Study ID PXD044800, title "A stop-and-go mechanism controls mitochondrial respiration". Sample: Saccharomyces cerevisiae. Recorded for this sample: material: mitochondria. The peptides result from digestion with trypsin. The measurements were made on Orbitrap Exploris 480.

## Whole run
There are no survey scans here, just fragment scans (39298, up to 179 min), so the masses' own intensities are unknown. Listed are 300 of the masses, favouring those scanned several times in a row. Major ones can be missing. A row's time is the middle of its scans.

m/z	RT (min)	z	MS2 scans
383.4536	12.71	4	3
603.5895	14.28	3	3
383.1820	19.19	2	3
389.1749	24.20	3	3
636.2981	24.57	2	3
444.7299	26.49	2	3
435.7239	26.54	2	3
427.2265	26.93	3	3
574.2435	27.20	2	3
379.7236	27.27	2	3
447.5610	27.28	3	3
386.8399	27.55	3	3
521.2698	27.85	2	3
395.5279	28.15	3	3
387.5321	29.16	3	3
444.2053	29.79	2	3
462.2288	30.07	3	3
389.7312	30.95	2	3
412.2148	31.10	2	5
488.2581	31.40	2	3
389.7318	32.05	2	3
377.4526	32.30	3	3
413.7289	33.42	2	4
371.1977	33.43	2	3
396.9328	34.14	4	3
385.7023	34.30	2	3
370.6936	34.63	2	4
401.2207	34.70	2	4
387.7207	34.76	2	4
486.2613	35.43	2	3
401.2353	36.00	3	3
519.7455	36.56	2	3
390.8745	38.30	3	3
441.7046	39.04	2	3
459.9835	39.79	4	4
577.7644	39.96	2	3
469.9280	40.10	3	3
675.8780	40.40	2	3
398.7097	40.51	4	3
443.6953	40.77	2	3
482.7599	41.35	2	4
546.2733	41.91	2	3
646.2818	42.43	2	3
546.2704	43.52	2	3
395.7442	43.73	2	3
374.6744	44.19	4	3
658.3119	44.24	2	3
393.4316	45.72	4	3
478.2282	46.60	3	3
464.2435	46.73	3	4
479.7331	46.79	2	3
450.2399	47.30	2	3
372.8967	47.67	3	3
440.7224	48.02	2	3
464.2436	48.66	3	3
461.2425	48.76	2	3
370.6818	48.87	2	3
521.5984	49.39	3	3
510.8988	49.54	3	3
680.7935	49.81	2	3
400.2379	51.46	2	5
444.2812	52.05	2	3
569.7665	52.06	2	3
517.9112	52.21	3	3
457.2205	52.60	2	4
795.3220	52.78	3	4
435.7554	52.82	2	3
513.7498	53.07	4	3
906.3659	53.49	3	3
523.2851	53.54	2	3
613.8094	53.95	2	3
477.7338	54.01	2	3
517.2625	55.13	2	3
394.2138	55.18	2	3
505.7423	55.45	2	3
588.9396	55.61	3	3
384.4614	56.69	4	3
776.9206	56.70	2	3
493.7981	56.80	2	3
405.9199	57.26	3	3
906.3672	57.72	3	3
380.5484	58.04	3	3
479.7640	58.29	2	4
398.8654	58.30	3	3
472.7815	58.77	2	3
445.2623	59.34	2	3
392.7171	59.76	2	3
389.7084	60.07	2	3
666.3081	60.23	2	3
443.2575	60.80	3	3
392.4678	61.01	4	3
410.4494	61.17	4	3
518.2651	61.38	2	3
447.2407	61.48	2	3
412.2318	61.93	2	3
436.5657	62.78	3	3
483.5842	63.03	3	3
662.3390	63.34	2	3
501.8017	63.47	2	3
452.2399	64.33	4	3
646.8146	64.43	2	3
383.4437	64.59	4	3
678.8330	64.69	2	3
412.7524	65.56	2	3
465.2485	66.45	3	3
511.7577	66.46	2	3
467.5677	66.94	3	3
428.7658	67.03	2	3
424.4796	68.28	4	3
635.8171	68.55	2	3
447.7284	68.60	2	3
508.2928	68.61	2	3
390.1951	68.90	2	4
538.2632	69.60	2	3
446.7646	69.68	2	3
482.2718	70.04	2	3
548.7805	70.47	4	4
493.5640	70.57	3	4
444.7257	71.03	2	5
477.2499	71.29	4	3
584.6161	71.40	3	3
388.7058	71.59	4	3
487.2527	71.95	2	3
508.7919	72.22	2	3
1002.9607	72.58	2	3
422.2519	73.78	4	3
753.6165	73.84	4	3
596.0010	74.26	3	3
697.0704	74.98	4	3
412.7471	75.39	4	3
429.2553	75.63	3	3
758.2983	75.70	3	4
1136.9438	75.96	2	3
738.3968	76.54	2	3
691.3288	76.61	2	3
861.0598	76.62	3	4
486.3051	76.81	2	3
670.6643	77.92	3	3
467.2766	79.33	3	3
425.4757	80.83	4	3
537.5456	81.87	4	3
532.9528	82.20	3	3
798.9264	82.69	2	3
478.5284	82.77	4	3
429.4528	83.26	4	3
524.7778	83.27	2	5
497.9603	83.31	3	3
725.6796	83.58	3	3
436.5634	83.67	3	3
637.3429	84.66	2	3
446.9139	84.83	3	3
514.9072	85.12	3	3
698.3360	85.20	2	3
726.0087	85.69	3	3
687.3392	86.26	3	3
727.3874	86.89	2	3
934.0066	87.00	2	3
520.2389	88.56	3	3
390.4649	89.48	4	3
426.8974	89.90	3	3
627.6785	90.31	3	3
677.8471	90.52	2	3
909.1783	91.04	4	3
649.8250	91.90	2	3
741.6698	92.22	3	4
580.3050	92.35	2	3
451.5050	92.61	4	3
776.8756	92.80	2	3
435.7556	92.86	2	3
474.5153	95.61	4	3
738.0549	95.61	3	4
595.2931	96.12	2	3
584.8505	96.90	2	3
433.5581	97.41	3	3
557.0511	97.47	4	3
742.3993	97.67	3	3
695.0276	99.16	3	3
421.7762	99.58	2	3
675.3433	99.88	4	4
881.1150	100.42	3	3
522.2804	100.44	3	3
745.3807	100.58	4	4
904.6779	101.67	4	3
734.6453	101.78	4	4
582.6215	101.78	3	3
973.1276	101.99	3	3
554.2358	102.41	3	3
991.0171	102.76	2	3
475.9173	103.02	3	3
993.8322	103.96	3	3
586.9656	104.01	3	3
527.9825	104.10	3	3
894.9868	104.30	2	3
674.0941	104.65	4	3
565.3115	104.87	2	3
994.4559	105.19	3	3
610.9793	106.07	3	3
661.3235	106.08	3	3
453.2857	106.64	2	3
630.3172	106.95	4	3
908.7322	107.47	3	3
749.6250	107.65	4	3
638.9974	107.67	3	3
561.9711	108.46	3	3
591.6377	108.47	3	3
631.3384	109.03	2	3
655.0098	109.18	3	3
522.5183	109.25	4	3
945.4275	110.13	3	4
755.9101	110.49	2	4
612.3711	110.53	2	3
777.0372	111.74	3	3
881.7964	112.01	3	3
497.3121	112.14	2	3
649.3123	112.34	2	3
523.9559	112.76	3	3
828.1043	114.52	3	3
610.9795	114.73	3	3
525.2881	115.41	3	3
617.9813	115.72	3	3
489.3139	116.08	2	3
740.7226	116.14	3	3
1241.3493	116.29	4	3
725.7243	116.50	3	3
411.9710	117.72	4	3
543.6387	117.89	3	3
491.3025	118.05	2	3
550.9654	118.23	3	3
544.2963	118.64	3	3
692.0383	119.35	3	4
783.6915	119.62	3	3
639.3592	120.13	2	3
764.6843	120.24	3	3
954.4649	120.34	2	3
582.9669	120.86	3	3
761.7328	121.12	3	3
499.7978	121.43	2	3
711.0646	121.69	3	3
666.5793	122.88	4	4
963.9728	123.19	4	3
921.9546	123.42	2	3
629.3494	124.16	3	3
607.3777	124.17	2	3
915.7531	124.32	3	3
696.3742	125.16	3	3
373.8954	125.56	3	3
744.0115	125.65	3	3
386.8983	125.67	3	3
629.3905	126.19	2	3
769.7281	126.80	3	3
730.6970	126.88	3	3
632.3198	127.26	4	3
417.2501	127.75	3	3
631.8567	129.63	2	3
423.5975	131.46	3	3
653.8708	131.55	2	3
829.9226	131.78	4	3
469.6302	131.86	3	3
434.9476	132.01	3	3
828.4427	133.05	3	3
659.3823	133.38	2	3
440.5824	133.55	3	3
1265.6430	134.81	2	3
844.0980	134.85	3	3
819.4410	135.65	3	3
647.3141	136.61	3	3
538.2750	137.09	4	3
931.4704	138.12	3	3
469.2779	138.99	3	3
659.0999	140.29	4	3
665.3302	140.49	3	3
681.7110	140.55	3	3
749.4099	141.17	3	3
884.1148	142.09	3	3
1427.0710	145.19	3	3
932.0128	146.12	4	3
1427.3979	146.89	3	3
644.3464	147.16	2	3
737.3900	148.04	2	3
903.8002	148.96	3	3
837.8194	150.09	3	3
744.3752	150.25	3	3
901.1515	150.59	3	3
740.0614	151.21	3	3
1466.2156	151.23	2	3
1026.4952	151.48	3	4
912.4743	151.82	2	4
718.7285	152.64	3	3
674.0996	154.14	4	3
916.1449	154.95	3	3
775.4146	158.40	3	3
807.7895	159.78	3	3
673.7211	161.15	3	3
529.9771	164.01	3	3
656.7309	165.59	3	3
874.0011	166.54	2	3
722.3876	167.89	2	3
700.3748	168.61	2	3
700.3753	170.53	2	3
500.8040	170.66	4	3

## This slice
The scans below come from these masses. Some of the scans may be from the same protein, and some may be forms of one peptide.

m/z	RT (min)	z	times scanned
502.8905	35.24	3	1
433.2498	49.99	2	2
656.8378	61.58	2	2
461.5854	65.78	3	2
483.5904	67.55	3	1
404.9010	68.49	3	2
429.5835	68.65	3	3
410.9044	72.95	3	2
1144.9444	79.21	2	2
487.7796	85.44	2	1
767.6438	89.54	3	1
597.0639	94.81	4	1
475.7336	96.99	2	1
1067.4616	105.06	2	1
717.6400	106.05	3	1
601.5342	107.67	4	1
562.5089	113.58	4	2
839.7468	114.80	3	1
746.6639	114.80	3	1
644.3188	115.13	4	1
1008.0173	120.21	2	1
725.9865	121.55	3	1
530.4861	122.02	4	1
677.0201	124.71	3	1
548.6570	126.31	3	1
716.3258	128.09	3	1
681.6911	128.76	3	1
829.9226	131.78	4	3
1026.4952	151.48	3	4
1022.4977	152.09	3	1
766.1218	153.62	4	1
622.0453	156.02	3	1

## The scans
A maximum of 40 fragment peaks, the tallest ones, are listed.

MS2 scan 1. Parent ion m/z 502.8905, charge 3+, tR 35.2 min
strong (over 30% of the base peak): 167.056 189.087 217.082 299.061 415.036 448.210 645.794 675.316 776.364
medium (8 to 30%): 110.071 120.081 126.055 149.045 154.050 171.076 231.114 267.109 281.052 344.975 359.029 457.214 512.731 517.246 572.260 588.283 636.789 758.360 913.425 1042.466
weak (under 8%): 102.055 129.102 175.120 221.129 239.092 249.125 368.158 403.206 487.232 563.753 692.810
Peak annotations:
189.09,a2
776.36,y7
675.32,y6
217.08,b2
448.21,y8-H2O^2
645.79,y11^2
110.07,imm(H)
120.08,imm(F)
457.21,y8^2
572.26,y10^2
913.43,y8
588.28,y5
512.73,y9-H2O^2
636.79,y11-H2O^2
231.11,internal-FT-H2O
267.11,internal-EH
517.25,y4
1042.47,y9
758.36,y7-H2O
102.06,imm(E)
368.16,internal-TEH
175.12,y1
221.13,internal-FT-CO
249.13,internal-FT
563.75,y10-NH3^2
403.21,y3
Hits:
* SEFTEHTSANNNR: 0.99
Source protein: Single-stranded DNA-binding protein RIM1, mitochondrial (RIM1, P32445)

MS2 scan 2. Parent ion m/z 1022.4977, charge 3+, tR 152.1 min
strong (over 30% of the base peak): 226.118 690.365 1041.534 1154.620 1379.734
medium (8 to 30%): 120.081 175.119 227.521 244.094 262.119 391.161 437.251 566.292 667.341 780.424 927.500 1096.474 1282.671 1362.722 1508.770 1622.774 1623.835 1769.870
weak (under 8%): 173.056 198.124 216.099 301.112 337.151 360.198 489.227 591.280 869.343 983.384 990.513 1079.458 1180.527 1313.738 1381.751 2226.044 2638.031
Peak annotations:
1379.73,y11
1041.53,y8
690.37,y11^2
1154.62,y9
226.12,internal-PQ
780.42,y6
667.34,y5
120.08,imm(F)
437.25,y3
927.50,y7
262.12,internal-FN
1282.67,y10
1096.47,b9
1508.77,y12
175.12,y1
244.09,internal-NE
1769.87,y14
391.16,internal-FNE
566.29,y4
1362.72,y11-NH3
869.34,b7
198.12,internal-PQ-CO
301.11,b3
173.06,b2
983.38,b8
216.10,internal-TN
Hits:
* DGQTNW[+3.9949]YNITVFNEPQINFLTEYVR: 0.85
Source protein: Single-stranded DNA-binding protein RIM1, mitochondrial (RIM1, P32445)

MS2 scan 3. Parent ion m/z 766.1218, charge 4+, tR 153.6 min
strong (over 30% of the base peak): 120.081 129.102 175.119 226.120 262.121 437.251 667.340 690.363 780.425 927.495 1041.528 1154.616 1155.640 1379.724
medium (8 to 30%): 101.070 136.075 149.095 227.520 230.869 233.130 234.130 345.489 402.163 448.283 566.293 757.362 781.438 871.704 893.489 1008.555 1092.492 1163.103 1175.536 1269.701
Relative to scan 2, this peptide measures about 4.01 Da lighter. Shared peaks include that scan's y4, y5, y6, y7, y8, y9, y11 and y11^2.
Peak annotations:
667.34,y5
1041.53,y8
120.08,imm(F)
780.43,y6
1379.72,y11
927.50,y7
262.12,internal-FN
690.36,y11^2
226.12,internal-PQ
1154.62,y9
175.12,y1
437.25,y3
136.08,imm(Y)
566.29,y4
101.07,imm(Q)
1092.49,b9
402.16,b4
Hits:
* DGQTNWYNITVFNEPQINFLTEYVR: 0.90
Source protein: Single-stranded DNA-binding protein RIM1, mitochondrial (RIM1, P32445)

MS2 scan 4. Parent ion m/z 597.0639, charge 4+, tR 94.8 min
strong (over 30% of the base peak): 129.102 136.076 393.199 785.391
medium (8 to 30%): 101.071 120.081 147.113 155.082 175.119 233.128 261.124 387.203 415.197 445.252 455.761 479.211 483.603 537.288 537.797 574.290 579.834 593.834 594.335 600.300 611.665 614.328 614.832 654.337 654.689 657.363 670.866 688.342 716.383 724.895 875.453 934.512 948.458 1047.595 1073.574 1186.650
Peak annotations:
785.39,y7
136.08,imm(Y)
393.20,y7^2
670.87,b12^2
233.13,internal-PY-CO
600.30,y11^2
688.34,y6
155.08,internal-PG
574.29,y5
1186.65,b10
1073.57,b9
593.83,b10^2
175.12,y1
537.29,b9^2
261.12,internal-PY
455.76,b8^2
948.46,y8
445.25,y4
479.21,internal-LSDY
101.07,imm(Q)
415.20,internal-PGPY
Hits:
* KRPGK[+27.9949]LSDYIPGPYPNEQAAR: 0.60
* KRPGKLS[+27.9949]DYIPGPYPNEQAAR: 0.10
* [+27.9949]-KRPGKLSDYIPGPYPNEQAAR: 0.05
The site of the modification is ambiguous.
Source protein: Cytochrome c1, heme protein, mitochondrial (CYT1, P07143), if the peptide is right

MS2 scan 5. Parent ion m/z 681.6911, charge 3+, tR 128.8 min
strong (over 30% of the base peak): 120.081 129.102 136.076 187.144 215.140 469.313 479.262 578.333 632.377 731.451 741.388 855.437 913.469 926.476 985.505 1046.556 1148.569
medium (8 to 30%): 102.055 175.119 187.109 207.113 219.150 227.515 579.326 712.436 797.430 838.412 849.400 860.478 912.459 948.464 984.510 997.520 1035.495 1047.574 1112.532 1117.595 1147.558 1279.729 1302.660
Peak annotations:
136.08,imm(Y)
855.44,y6
479.26,y3
632.38,b6
926.48,y7
578.33,y4
731.45,b7
741.39,y5
469.31,b5
1046.56,b10
120.08,b3-H2O^2
860.48,b8
102.06,imm(E)
1117.60,b11
997.52,y8
1112.53,y9
838.41,y6-NH3
1302.66,b13
Hits:
* KGALVYVEADAANYVFE[+14.0157]R[+14.0157]: 0.90
Source protein: Single-stranded DNA-binding protein RIM1, mitochondrial (RIM1, P32445)

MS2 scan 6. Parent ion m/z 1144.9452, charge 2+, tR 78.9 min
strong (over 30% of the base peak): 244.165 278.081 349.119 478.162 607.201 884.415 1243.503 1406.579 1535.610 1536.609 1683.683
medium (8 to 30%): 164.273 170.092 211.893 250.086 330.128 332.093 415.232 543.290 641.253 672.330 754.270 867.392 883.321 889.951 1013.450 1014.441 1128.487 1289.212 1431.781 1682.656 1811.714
Peak annotations:
278.08,b2
884.42,y8
349.12,b3
1406.58,y12
478.16,b4
1243.50,y11
1536.61,y13 isotope
607.20,b5
244.17,y2
1535.61,y13
415.23,y4
641.25,internal-PDEQGN
1013.45,y9
672.33,y6
1128.49,y10
250.09,a2
543.29,y5
883.32,b7
1682.66,y14
330.13,internal-AEE
1811.71,y15
867.39,y8-NH3
754.27,b6
332.09,b3-NH3
Hits:
* NM[+31.9898]AEEFEYDDEPDEQGNPK: 0.85
Source protein: Cytochrome c1, heme protein, mitochondrial (CYT1, P07143)

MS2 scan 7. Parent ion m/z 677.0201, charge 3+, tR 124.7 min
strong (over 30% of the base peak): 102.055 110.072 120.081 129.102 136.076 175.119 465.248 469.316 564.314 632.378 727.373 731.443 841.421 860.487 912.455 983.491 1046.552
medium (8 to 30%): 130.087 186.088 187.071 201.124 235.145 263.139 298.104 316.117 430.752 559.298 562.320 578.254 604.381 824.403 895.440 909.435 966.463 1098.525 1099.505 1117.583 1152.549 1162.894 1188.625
Compared with scan 5, the neutral mass is about 14.01 Da lighter. The peaks in common include that scan's b5, b6, b7, b8, b10 and b11. Shifted by that mass: that scan's y3 to 465.25, y4 to 564.31, y5 to 727.37, y6 to 841.42, y7 to 912.46.
Peak annotations:
841.42,y6
136.08,imm(Y)
564.31,y4
465.25,y3
632.38,b6
731.44,b7
1046.55,b10
727.37,y5
912.46,y7
469.32,b5
102.06,imm(E)
860.49,b8
120.08,b3-H2O^2
175.12,y1
983.49,y8
1117.58,b11
1098.53,y9
895.44,y7-NH3
187.07,internal-AD
235.15,internal-VY-CO
263.14,internal-VY
1188.63,b12
186.09,internal-AN
430.75,b8^2
1152.55,y10-NH3
604.38,a6
559.30,b11^2
966.46,y8-NH3
824.40,y6-NH3
Hits:
* KGALVYVEADAANYVFE[+14.0157]R: 0.90
Source protein: Single-stranded DNA-binding protein RIM1, mitochondrial (RIM1, P32445)

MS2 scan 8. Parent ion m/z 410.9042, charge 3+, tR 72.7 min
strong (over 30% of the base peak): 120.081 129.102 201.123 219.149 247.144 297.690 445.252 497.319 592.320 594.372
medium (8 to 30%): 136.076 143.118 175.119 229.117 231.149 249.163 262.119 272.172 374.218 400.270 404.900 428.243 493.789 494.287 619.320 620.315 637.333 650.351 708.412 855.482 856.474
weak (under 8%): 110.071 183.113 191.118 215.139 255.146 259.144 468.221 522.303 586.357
Peak annotations:
297.69,y5^2
594.37,y5
497.32,y4
120.08,imm(F)
219.15,internal-FV-CO
247.14,internal-FV
272.17,y2
175.12,y1
856.47,y7
249.16,y4^2
637.33,b5
619.32,b5-H2O
400.27,y3
404.90,precursor-H2O^3
255.15,y2-NH3
259.14,b2-NH3
522.30,b4
Hits:
* KFVFN[+0.9840]PPKPR: 0.30
Source protein: Cytochrome c1, heme protein, mitochondrial (CYT1, P07143), if the peptide is right

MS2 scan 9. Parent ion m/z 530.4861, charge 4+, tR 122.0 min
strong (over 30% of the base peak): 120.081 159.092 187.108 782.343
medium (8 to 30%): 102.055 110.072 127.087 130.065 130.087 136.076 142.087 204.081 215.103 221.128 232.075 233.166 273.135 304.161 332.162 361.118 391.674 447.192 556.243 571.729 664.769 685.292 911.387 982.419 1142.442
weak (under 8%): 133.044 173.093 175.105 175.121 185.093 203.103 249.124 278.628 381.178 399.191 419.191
Peak annotations:
187.11,a2
782.34,y6
159.09,imm(W)
120.08,imm(F)
304.16,y2
391.67,y6^2
982.42,y8
215.10,b2
1142.44,y9
911.39,y7
556.24,y4
571.73,y9^2
221.13,internal-TF-CO
685.29,y5
361.12,internal-C[+57.0215]AE
110.07,imm(H)
232.08,internal-C[+57.0215]A
664.77,y10^2
447.19,y7-H2O^2
102.06,imm(E)
204.08,internal-C[+57.0215]A-CO
203.10,internal-TT
399.19,b4-H2O
419.19,y3
278.63,y4^2
249.12,internal-TF
133.04,imm(C(cam))
185.09,internal-TT-H2O
175.12,y1
Hits:
* DVTTFLNWC[+57.0215]AEPEHDER: 0.99
Source protein: Cytochrome c1, heme protein, mitochondrial (CYT1, P07143)

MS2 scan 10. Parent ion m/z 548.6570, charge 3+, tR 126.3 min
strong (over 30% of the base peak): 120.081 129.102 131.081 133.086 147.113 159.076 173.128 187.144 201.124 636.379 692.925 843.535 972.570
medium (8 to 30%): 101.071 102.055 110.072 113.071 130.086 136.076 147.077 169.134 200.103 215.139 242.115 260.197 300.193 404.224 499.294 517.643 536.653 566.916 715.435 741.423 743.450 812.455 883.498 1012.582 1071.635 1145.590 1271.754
Peak annotations:
173.13,internal-LS-CO
636.38,y11^2
201.12,internal-LS
187.14,y3^2
129.10,y1-H2O
159.08,b2
131.08,a2
972.57,y8
147.11,y1
843.54,y7
692.93,y12^2
242.12,b3-H2O
715.44,y6
743.45,y13^2
215.14,internal-TL
130.09,y1-NH3
300.19,internal-SLV
1071.64,y9
260.20,y2
1271.75,y11
Hits:
* GTTLSLVQ[+0.9840]KDINLLK: 0.99
Source protein: Single-stranded DNA-binding protein RIM1, mitochondrial (RIM1, P32445)

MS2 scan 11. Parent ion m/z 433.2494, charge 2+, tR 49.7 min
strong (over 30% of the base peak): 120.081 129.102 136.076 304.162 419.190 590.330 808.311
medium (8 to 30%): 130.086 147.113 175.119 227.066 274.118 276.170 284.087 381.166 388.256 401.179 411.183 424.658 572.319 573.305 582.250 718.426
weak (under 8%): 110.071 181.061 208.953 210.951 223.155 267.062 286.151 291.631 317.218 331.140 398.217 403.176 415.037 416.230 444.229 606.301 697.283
Peak annotations:
129.10,y1-H2O
120.08,imm(F)
590.33,y5
147.11,y1
718.43,y6
130.09,y1-NH3
388.26,y4
573.31,y5-NH3
276.17,b2
317.22,y3
331.14,internal-W[+15.9949]AG
606.30,b5
Hits:
* FKW[+15.9949]AGIK: 0.90
Source protein: Cytochrome c1, heme protein, mitochondrial (CYT1, P07143)

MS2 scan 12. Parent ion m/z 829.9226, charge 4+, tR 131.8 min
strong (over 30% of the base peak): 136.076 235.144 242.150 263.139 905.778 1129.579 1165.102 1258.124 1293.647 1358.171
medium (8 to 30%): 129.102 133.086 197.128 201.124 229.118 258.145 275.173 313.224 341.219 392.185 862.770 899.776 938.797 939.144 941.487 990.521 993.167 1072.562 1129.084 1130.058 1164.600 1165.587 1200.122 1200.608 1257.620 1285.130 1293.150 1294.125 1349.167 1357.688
Peak annotations:
242.15,b3
136.08,imm(Y)
1293.65,y24^2 isotope
1258.12,y23^2 isotope
1165.10,y21^2 isotope
1129.58,y20^2 isotope
341.22,b4
1129.08,y20^2
1257.62,y23^2
313.22,a4
1349.17,y25-NH3^2
1164.60,y21^2
1293.15,y24^2
1200.12,y22^2
129.10,y1-H2O
275.17,y2
258.15,y2-NH3
1357.69,y25^2
392.19,internal-YVE
990.52,y18^2
Hits:
* GALVYVEADAANYVFERDDGSKGTTLSLVQK: 0.90
Source protein: Single-stranded DNA-binding protein RIM1, mitochondrial (RIM1, P32445)

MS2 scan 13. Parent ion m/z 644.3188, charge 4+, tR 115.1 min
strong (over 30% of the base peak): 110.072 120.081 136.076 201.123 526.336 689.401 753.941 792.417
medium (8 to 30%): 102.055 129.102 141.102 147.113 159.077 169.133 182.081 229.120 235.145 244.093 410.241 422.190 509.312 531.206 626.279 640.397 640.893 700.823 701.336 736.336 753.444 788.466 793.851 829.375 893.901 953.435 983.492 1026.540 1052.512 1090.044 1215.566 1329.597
Peak annotations:
136.08,imm(Y)
689.40,b6
120.08,imm(F)
526.34,b5
201.12,internal-VE-CO
793.85,y14^2
129.10,y1-H2O
953.44,y8
736.34,y13^2
102.06,imm(E)
1052.51,y9
147.11,y1
893.90,y16^2
700.82,y12^2
788.47,b7
829.38,y15^2
229.12,internal-VE
1329.60,y11
410.24,b4-NH3
509.31,b5-NH3
1215.57,y10
Hits:
* K[+57.0215]GALVYVEADAANYVFERDDGSK: 0.45
* [+57.0215]-KGALVYVEADAANYVFERDDGSK: 0.25
The site of the modification is ambiguous.
Source protein: Single-stranded DNA-binding protein RIM1, mitochondrial (RIM1, P32445), if the peptide is right

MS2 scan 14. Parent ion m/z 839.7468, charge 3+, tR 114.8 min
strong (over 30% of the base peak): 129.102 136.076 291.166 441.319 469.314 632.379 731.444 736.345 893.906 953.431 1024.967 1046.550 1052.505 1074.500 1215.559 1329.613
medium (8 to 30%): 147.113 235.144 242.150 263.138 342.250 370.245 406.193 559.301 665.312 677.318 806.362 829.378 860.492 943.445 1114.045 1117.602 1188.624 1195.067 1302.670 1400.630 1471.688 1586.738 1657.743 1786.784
Compared with scan 5, the neutral mass is about 474.17 Da heavier. The peaks in common include that scan's b5, b6, b7, b8, b10, b11 and b13. Shifted by that mass: scan 5's y3 to 953.43 (y8 here), y4 to 1052.51 (y9 here), y5 to 1215.56 (y10 here), y6 to 1329.61 (y11 here), y7 to 1400.63 (y12 here).
Peak annotations:
953.43,y8
1024.97,y18^2
1052.51,y9
136.08,imm(Y)
469.31,b5
1046.55,b10
129.10,y1-H2O
291.17,y3
1329.61,y11
1074.50,y19^2
893.91,y16^2
731.44,b7
1215.56,y10
632.38,b6
441.32,a5
736.35,y13^2
943.45,y17^2
860.49,b8
370.25,b4
806.36,y7
1195.07,y22^2
1117.60,b11
1400.63,y12
406.19,y4
1302.67,b13
1188.62,b12
235.14,internal-VY-CO
829.38,y15^2
665.31,y11^2
242.15,internal-GAL
342.25,a4
1471.69,y13
147.11,y1
559.30,b11^2
1114.05,b20^2
1586.74,y14
263.14,internal-VY
677.32,y6
1657.74,y15
1786.78,y16
Hits:
* KGALVYVEADAANYVFERDDGSK: 0.99
Source protein: Single-stranded DNA-binding protein RIM1, mitochondrial (RIM1, P32445)

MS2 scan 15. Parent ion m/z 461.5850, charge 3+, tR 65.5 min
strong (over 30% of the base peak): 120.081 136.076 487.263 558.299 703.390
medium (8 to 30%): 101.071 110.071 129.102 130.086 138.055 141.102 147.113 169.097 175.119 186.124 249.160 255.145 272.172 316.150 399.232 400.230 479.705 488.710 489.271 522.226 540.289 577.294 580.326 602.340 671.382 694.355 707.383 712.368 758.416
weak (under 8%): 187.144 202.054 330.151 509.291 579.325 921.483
Peak annotations:
558.30,y5
487.26,y4
136.08,imm(Y)
272.17,y2
712.37,b5
255.15,y2-NH3
175.12,y1
694.36,b5-H2O
758.42,y7
540.29,y5-H2O
249.16,a2
671.38,y6
101.07,imm(Q)
400.23,y3
921.48,y8
Hits:
* YLK[+57.0215]YSIASQPR: 0.45
* [+57.0215]-YLKYSIASQPR: 0.25
The site of the modification is ambiguous.
Source protein: Single-stranded DNA-binding protein RIM1, mitochondrial (RIM1, P32445), if the peptide is right

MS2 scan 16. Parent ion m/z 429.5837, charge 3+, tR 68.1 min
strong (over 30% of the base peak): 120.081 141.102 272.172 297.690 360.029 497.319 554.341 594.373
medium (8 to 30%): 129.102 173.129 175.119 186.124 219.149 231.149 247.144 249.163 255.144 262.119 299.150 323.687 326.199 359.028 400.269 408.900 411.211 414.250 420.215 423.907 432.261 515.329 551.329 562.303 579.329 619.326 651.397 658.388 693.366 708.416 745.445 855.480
Peak annotations:
497.32,y4
120.08,imm(F)
594.37,y5
297.69,y5^2
272.17,y2
219.15,internal-FV-CO
432.26,b3
247.14,internal-FV
693.37,b5
175.12,y1
249.16,y4^2
708.42,y6
262.12,internal-FN
562.30,b4-NH3
855.48,y7
255.14,y2-NH3
414.25,b3-H2O
400.27,y3
423.91,precursor-NH3^3
579.33,b4
Hits:
* K[+57.0215]FVFNPPKPR: 0.75
* [+57.0215]-KFVFNPPKPR: 0.15
The site of the modification is ambiguous.
Source protein: Cytochrome c1, heme protein, mitochondrial (CYT1, P07143)

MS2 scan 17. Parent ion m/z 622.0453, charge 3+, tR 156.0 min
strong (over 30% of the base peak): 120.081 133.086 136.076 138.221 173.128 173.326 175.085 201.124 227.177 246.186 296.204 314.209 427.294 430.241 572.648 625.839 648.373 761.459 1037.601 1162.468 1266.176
Peak annotations:
136.08,imm(Y)
201.12,b2
648.37,y5
761.46,y6
1037.60,y8
227.18,internal-II
173.13,a2
427.29,b4
314.21,b3
246.19,y2
Hits:
* TVIILSSLYLLSIW[+15.9949]VK: 0.40
Source protein: Cytochrome c1, heme protein, mitochondrial (CYT1, P07143), if the peptide is right

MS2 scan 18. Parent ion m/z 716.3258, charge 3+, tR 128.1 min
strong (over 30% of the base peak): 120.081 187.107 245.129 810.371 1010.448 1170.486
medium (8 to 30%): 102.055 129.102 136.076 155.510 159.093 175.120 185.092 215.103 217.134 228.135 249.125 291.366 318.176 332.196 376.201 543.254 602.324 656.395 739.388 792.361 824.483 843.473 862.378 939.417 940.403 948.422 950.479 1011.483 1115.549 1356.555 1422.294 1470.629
Compared with scan 9, the neutral mass is about 28.04 Da heavier. Recurring here: scan 9's b2 and y1. Moved by the same mass: scan 9's y6 to 810.37, y7 to 939.42, y8 to 1010.45, y9 to 1170.49.
Peak annotations:
187.11,a2
810.37,y6
120.08,imm(F)
1010.45,y8
1170.49,y9
215.10,b2
159.09,imm(W)
175.12,y1
792.36,y12^2
939.42,y7
228.14,internal-LN
1356.56,y10
249.13,internal-TF
1470.63,y11
102.06,imm(E)
318.18,y2
Hits:
* DVTTFLNWC[+57.0215]AEPE[+14.0157]HDE[+14.0157]R: 0.60
* DVTTFLNWC[+57.0215]AEPEHD[+14.0157]E[+14.0157]R: 0.25
The site of the modification is ambiguous.
Source protein: Cytochrome c1, heme protein, mitochondrial (CYT1, P07143)

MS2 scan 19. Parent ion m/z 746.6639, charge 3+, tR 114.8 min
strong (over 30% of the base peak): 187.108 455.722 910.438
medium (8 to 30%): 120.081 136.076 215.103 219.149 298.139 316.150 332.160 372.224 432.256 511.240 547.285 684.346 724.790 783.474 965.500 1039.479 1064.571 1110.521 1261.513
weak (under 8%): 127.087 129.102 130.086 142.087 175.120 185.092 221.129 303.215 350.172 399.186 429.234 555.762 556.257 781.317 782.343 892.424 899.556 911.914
Peak annotations:
187.11,a2
910.44,y7
455.72,y7^2
215.10,b2
120.08,imm(F)
1039.48,y8
432.26,y3
298.14,b3-H2O
1110.52,y9
684.35,y5
1261.51,y10
316.15,b3
511.24,y8-H2O^2
332.16,internal-TTF-H2O
547.29,y4
555.76,y9^2
129.10,y1-H2O
350.17,internal-TTF
399.19,b4-H2O
130.09,y1-NH3
892.42,y7-H2O
303.22,y2
781.32,y12^2
Hits:
* DVTTFLNWC[+47.9847]AEPEHDERK: 0.90
Source protein: Cytochrome c1, heme protein, mitochondrial (CYT1, P07143)

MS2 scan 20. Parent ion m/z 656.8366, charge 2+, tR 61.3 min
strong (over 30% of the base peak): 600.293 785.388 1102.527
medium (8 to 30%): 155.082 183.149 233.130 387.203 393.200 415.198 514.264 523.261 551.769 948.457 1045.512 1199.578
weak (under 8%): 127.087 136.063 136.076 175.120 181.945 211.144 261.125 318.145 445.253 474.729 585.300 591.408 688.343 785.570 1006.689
Peak annotations:
600.29,y11^2
785.39,y7
1102.53,y10
1045.51,y9
155.08,internal-PG
393.20,y7^2
523.26,y9^2
948.46,y8
551.77,y10^2
1199.58,y11
233.13,internal-PY-CO
415.20,internal-PGPY
183.15,a2
474.73,y8^2
127.09,internal-PG-CO
261.13,internal-PY
688.34,y6
175.12,y1
318.15,internal-GPY
445.25,y4
136.08,imm(Y)
211.14,b2
Hits:
* IPGPYPNEQAAR: 0.99
Source protein: Cytochrome c1, heme protein, mitochondrial (CYT1, P07143)

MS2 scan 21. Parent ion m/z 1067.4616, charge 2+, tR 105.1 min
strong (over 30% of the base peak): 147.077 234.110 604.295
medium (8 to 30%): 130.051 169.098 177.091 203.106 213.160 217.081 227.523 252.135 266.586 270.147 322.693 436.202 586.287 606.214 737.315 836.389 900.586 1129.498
Peak annotations:
604.30,y6
234.11,y2
147.08,y1
270.15,internal-TPA
586.29,y6-H2O
252.14,internal-TPA-H2O
737.32,b6
169.10,internal-PA
130.05,y1-NH3
436.20,y4
836.39,b7
213.16,b2
217.08,y2-NH3
Hits:
* VLFDDM[+15.9949]VEYEDGTPATTSQ: 0.90
Source protein: Cytochrome c1, heme protein, mitochondrial (CYT1, P07143)

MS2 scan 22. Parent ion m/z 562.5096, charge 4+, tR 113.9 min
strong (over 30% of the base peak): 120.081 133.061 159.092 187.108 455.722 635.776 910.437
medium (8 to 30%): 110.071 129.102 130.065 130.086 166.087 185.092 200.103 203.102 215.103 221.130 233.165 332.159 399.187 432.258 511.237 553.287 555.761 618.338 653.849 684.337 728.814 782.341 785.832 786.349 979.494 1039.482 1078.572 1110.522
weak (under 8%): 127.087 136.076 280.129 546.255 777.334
Relative to scan 19, the neutral mass is about 9.04 Da heavier. The peaks in common include scan 19's b2, y3, y5, y7, y7^2, y8, y9 and y9^2. Moved by the same mass, divided by the ion's charge: scan 19's y12^2 to 785.83.
Peak annotations:
187.11,a2
120.08,imm(F)
910.44,y7
455.72,y7^2
159.09,imm(W)
635.78,y10^2
129.10,y1-H2O
215.10,b2
555.76,y9^2
432.26,y3
1110.52,y9
110.07,imm(H)
1039.48,y8
728.81,y11^2
785.83,y12^2
684.34,y5
130.09,y1-NH3
511.24,y8-H2O^2
203.10,internal-TT
399.19,b4-H2O
185.09,internal-TT-H2O
546.26,b5-H2O
777.33,y12-NH3^2
Hits:
* DVTTFLNWC[+57.0215]AEPEHDERK: 0.99
Source protein: Cytochrome c1, heme protein, mitochondrial (CYT1, P07143)

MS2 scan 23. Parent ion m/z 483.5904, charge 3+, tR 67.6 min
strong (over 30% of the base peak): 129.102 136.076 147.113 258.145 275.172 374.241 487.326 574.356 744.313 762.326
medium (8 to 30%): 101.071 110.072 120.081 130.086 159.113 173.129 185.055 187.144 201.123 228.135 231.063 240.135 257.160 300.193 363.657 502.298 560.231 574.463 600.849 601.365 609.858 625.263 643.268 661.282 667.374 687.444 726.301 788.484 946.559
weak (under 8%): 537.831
Peak annotations:
574.36,y5
129.10,y1-H2O
374.24,y3
258.15,y2-NH3
744.31,b8-H2O
147.11,y1
275.17,y2
762.33,b8
487.33,y4
173.13,internal-LS-CO
257.16,y2-H2O
201.12,internal-LS
687.44,y6
228.14,internal-VQ
101.07,imm(Q)
946.56,y9
609.86,y12^2
661.28,b7
643.27,b7-H2O
600.85,y12-H2O^2
130.09,y1-NH3
788.48,y7
231.06,b2
667.37,y13^2
300.19,internal-SLV
560.23,b6
537.83,y10^2
Hits:
* DDGSKGTTLSLVQK: 0.99
Source protein: Single-stranded DNA-binding protein RIM1, mitochondrial (RIM1, P32445)

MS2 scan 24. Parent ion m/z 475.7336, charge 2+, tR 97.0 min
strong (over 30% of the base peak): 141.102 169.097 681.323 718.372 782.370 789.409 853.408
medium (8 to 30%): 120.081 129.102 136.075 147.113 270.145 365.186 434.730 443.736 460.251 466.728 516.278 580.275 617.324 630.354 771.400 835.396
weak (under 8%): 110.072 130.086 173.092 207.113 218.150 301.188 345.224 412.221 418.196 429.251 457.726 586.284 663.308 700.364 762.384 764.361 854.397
Peak annotations:
141.10,a2
718.37,y7-CH4SO
169.10,b2
782.37,y7
789.41,y8-CH4SO
853.41,y8
681.32,y6
580.28,y5
617.32,y6-CH4SO
466.73,precursor-H2O^2
516.28,y5-CH4SO
365.19,y3
129.10,y1-H2O
835.40,y8-H2O
443.74,precursor-CH4SO^2
270.15,b3
147.11,y1
418.20,internal-TTSQ
301.19,y3-CH4SO
218.15,y2
130.09,y1-NH3
764.36,y7-H2O
586.28,b6
173.09,internal-AT
663.31,y6-H2O
Hits:
* PATTSQM[+15.9949]AK: 0.99
Source protein: Cytochrome c1, heme protein, mitochondrial (CYT1, P07143)

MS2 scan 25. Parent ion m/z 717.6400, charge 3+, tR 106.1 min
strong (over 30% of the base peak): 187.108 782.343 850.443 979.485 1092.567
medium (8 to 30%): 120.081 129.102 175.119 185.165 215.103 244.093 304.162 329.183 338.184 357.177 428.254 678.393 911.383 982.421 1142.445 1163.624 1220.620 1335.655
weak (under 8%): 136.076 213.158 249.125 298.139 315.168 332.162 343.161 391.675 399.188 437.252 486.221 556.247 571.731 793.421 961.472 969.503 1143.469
Compared with scan 9, the neutral mass is about 31.98 Da heavier. Recurring here: scan 9's y2, y4, y6, y6^2, y7, y8, y9 and y9^2.
Peak annotations:
187.11,a2
782.34,y6
1142.45,y9
215.10,b2
304.16,y2
982.42,y8
911.38,y7
120.08,imm(F)
175.12,y1
571.73,y9^2
399.19,b4-H2O
391.68,y6^2
298.14,b3-H2O
556.25,y4
Hits:
* DVTTFLNW[+31.9898]C[+57.0215]AEPEHDER: 0.85
Source protein: Cytochrome c1, heme protein, mitochondrial (CYT1, P07143)

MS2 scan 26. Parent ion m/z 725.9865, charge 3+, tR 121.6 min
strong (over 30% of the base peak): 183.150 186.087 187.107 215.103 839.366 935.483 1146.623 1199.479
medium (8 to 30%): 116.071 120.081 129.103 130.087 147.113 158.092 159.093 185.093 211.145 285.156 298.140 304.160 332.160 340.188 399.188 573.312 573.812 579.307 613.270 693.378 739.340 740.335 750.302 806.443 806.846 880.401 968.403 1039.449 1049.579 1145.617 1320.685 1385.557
Compared with scan 9, the neutral mass is about 57.02 Da heavier. Shared peaks include scan 9's b2 and y2. Shifted by that mass: scan 9's y4 to 613.27, y6 to 839.37, y7 to 968.40, y8 to 1039.45, y9 to 1199.48.
Peak annotations:
187.11,a2
839.37,y6
215.10,b2
1199.48,y9
120.08,imm(F)
1039.45,y8
304.16,y2
158.09,y1-NH3
750.30,y11^2
968.40,y7
1385.56,y10
613.27,y4
159.09,imm(W)
806.85,y12^2
399.19,b4-H2O
298.14,b3-H2O
Hits:
* DVTTFLNWC[+57.0215]AEPEH[+57.0215]DER: 0.65
* DVTTFLNWC[+57.0215]AEPEHD[+57.0215]ER: 0.10
The site of the modification is ambiguous.
Source protein: Cytochrome c1, heme protein, mitochondrial (CYT1, P07143), if the peptide is right

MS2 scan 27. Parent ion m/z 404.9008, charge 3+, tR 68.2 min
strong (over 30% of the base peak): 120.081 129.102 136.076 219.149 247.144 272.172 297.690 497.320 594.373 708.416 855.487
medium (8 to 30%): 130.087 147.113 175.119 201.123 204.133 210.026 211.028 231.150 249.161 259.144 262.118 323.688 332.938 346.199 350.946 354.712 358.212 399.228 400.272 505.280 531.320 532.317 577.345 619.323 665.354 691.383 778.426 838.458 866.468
Peak annotations: no ion series assigned
Hits: no peptide assigned

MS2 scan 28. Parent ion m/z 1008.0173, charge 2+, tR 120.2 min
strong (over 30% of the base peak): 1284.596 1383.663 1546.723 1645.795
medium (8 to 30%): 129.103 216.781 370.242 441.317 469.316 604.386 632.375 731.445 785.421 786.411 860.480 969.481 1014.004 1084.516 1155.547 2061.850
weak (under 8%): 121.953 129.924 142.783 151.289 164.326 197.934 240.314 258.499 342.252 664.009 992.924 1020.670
Relative to scan 7, the neutral mass is about 14.02 Da lighter. Recurring here: scan 7's b5, b6, b7 and b8. Moved by the same mass: that scan's y8 to 969.48, y9 to 1084.52.
Peak annotations:
1546.72,y13
1383.66,y12
1284.60,y11
1645.80,y14
969.48,y8
469.32,b5
1155.55,y10
441.32,a5
632.38,b6
1084.52,y9
731.45,b7
370.24,b4
604.39,a6
860.48,b8
342.25,a4
Hits:
* KGALVYVEADAANYVFER: 0.90
Source protein: Single-stranded DNA-binding protein RIM1, mitochondrial (RIM1, P32445)

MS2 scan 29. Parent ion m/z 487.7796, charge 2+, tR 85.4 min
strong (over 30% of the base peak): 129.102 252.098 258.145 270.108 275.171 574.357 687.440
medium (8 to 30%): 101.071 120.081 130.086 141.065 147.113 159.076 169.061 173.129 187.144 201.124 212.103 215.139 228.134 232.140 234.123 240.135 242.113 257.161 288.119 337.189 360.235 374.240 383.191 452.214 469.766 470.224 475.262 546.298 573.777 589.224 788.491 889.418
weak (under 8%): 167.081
Compared with scan 23, the neutral mass is about 474.20 Da lighter. Shared peaks include scan 23's y1, y2, y3, y5, y6 and y7. Shifted by that mass: scan 23's b8 to 288.12 (b3 here).
Peak annotations:
574.36,y5
270.11,b3-H2O
129.10,y1-H2O
687.44,y6
258.15,y2-NH3
275.17,y2
288.12,b3
374.24,y3
257.16,y2-H2O
147.11,y1
187.14,internal-TL-CO
201.12,internal-LS
470.22,b5-H2O
130.09,y1-NH3
169.06,b2-H2O
383.19,b4-H2O
228.13,internal-VQ
101.07,imm(Q)
159.08,a2
788.49,y7
173.13,internal-LS-CO
215.14,internal-TL
Hits:
* [+27.9949]-GTTLSLVQK: 0.90
Source protein: Single-stranded DNA-binding protein RIM1, mitochondrial (RIM1, P32445)

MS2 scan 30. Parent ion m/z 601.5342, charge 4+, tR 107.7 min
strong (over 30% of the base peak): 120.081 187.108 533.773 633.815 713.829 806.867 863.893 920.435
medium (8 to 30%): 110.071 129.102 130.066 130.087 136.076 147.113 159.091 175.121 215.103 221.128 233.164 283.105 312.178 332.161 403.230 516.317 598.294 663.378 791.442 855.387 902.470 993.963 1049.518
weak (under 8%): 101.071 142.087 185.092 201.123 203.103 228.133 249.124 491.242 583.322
Against scan 22, this peptide measures about 156.10 Da heavier. The peaks in common include that scan's b2. Shifted by that mass, divided by the ion's charge: scan 22's y7^2 to 533.77 (y8^2 here), y9^2 to 633.82 (y10^2 here), y10^2 to 713.83 (y11^2 here), y11^2 to 806.87 (y12^2 here), y12^2 to 863.89 (y13^2 here).
Peak annotations:
187.11,a2
713.83,y11^2
533.77,y8^2
863.89,y13^2
806.87,y12^2
633.82,y10^2
120.08,imm(F)
920.44,y14^2
993.96,y15^2
159.09,imm(W)
215.10,b2
175.12,y1
855.39,y13-NH3^2
110.07,imm(H)
221.13,internal-TF-CO
598.29,y9^2
1049.52,y8-NH3
249.12,internal-TF
185.09,internal-TT-H2O
228.13,internal-LN
201.12,internal-VT
203.10,internal-TT
Hits:
* DVTTFLNWC[+57.0215]AEPEHDERKR: 0.99
Source protein: Cytochrome c1, heme protein, mitochondrial (CYT1, P07143)

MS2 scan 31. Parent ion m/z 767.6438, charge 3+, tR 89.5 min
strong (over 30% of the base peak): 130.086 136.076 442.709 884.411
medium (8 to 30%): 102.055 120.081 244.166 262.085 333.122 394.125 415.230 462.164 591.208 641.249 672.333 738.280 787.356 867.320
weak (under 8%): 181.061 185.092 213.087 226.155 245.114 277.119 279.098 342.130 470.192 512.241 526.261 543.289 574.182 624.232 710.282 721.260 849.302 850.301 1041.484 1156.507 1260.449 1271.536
Peak annotations: no ion series assigned
Hits: no confident match

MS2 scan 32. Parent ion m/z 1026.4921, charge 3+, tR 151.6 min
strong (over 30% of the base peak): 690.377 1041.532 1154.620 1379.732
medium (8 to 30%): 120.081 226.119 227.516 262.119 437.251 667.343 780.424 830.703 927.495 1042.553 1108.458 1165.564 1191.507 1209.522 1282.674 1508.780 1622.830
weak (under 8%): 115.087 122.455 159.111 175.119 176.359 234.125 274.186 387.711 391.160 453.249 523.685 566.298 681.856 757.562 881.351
Against scan 3, this peptide measures about 16.00 Da heavier. Shared peaks include scan 3's y4, y5, y6, y7, y8, y9, y11 and y11^2.
Peak annotations:
1379.73,y11
1041.53,y8
1154.62,y9
690.38,y11^2
226.12,internal-PQ
927.50,y7
667.34,y5
780.42,y6
1108.46,b9
120.08,imm(F)
262.12,internal-FN
1508.78,y12
1282.67,y10
1622.83,y13
1191.51,b10-H2O
437.25,y3
1209.52,b10
175.12,y1
881.35,b7
274.19,y2
391.16,internal-FNE
681.86,y11-NH3^2
566.30,y4
453.25,internal-PQIN
234.13,internal-FN-CO
Hits:
* DGQTNW[+15.9949]YNITVFNEPQINFLTEYVR: 0.65
Source protein: Single-stranded DNA-binding protein RIM1, mitochondrial (RIM1, P32445), if the peptide is right

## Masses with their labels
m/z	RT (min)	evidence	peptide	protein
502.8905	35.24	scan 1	SEFTEHTSANNNR	RIM1
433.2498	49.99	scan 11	FKW[+15.9949]AGIK	CYT1
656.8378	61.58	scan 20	IPGPYPNEQAAR	CYT1
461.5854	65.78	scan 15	YLK[+57.0215]YSIASQPR (only a guess)	RIM1, if the peptide is right
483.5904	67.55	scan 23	DDGSKGTTLSLVQK	RIM1
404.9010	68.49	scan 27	unknown	-
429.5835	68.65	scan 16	K[+57.0215]FVFNPPKPR (site uncertain)	CYT1
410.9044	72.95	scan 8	KFVFN[+0.9840]PPKPR (only a guess)	CYT1, if the peptide is right
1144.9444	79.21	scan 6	NM[+31.9898]AEEFEYDDEPDEQGNPK	CYT1
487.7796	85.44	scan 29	[+27.9949]-GTTLSLVQK	RIM1
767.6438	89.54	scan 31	unknown	-
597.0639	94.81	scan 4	KRPGK[+27.9949]LSDYIPGPYPNEQAAR (uncertain)	CYT1, if the peptide is right
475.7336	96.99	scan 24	PATTSQM[+15.9949]AK	CYT1
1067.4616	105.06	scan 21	VLFDDM[+15.9949]VEYEDGTPATTSQ	CYT1
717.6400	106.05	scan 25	DVTTFLNW[+31.9898]C[+57.0215]AEPEHDER	CYT1
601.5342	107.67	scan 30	DVTTFLNWC[+57.0215]AEPEHDERKR	CYT1
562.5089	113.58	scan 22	DVTTFLNWC[+57.0215]AEPEHDERK	CYT1
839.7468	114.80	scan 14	KGALVYVEADAANYVFERDDGSK	RIM1
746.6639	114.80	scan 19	DVTTFLNWC[+47.9847]AEPEHDERK	CYT1
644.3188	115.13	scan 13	K[+57.0215]GALVYVEADAANYVFERDDGSK (only a guess)	RIM1, if the peptide is right
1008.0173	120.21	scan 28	KGALVYVEADAANYVFER	RIM1
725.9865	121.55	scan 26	DVTTFLNWC[+57.0215]AEPEH[+57.0215]DER (uncertain)	CYT1, if the peptide is right
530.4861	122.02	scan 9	DVTTFLNWC[+57.0215]AEPEHDER	CYT1
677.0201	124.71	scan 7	KGALVYVEADAANYVFE[+14.0157]R	RIM1
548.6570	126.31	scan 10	GTTLSLVQ[+0.9840]KDINLLK	RIM1
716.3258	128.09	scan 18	DVTTFLNWC[+57.0215]AEPE[+14.0157]HDE[+14.0157]R (site uncertain)	CYT1
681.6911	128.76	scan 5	KGALVYVEADAANYVFE[+14.0157]R[+14.0157]	RIM1
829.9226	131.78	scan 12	GALVYVEADAANYVFERDDGSKGTTLSLVQK	RIM1
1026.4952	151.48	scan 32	DGQTNW[+15.9949]YNITVFNEPQINFLTEYVR (uncertain)	RIM1, if the peptide is right
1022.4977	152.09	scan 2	DGQTNW[+3.9949]YNITVFNEPQINFLTEYVR	RIM1
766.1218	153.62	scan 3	DGQTNWYNITVFNEPQINFLTEYVR	RIM1
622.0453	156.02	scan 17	TVIILSSLYLLSIW[+15.9949]VK (only a guess)	CYT1, if the peptide is right

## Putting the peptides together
- Scans 1, 2, 3, 5, 7, 10, 12, 14, 23, 28 and 29: 8 peptides of Single-stranded DNA-binding protein RIM1, mitochondrial (RIM1, P32445). These scans cover residues 30-42 and 55-117 of its 135 residues. Scans 13, 15 and 32 may belong here too.
- Scans 6, 9, 11, 16, 18, 19, 20, 21, 22, 24, 25 and 30: 9 peptides of Cytochrome c1, heme protein, mitochondrial (CYT1, P07143). These scans cover residues 127-145, 155-166, 228-268, 290-296 and 299-308 of its 309 residues. Scans 4, 8, 17 and 26 may belong here too.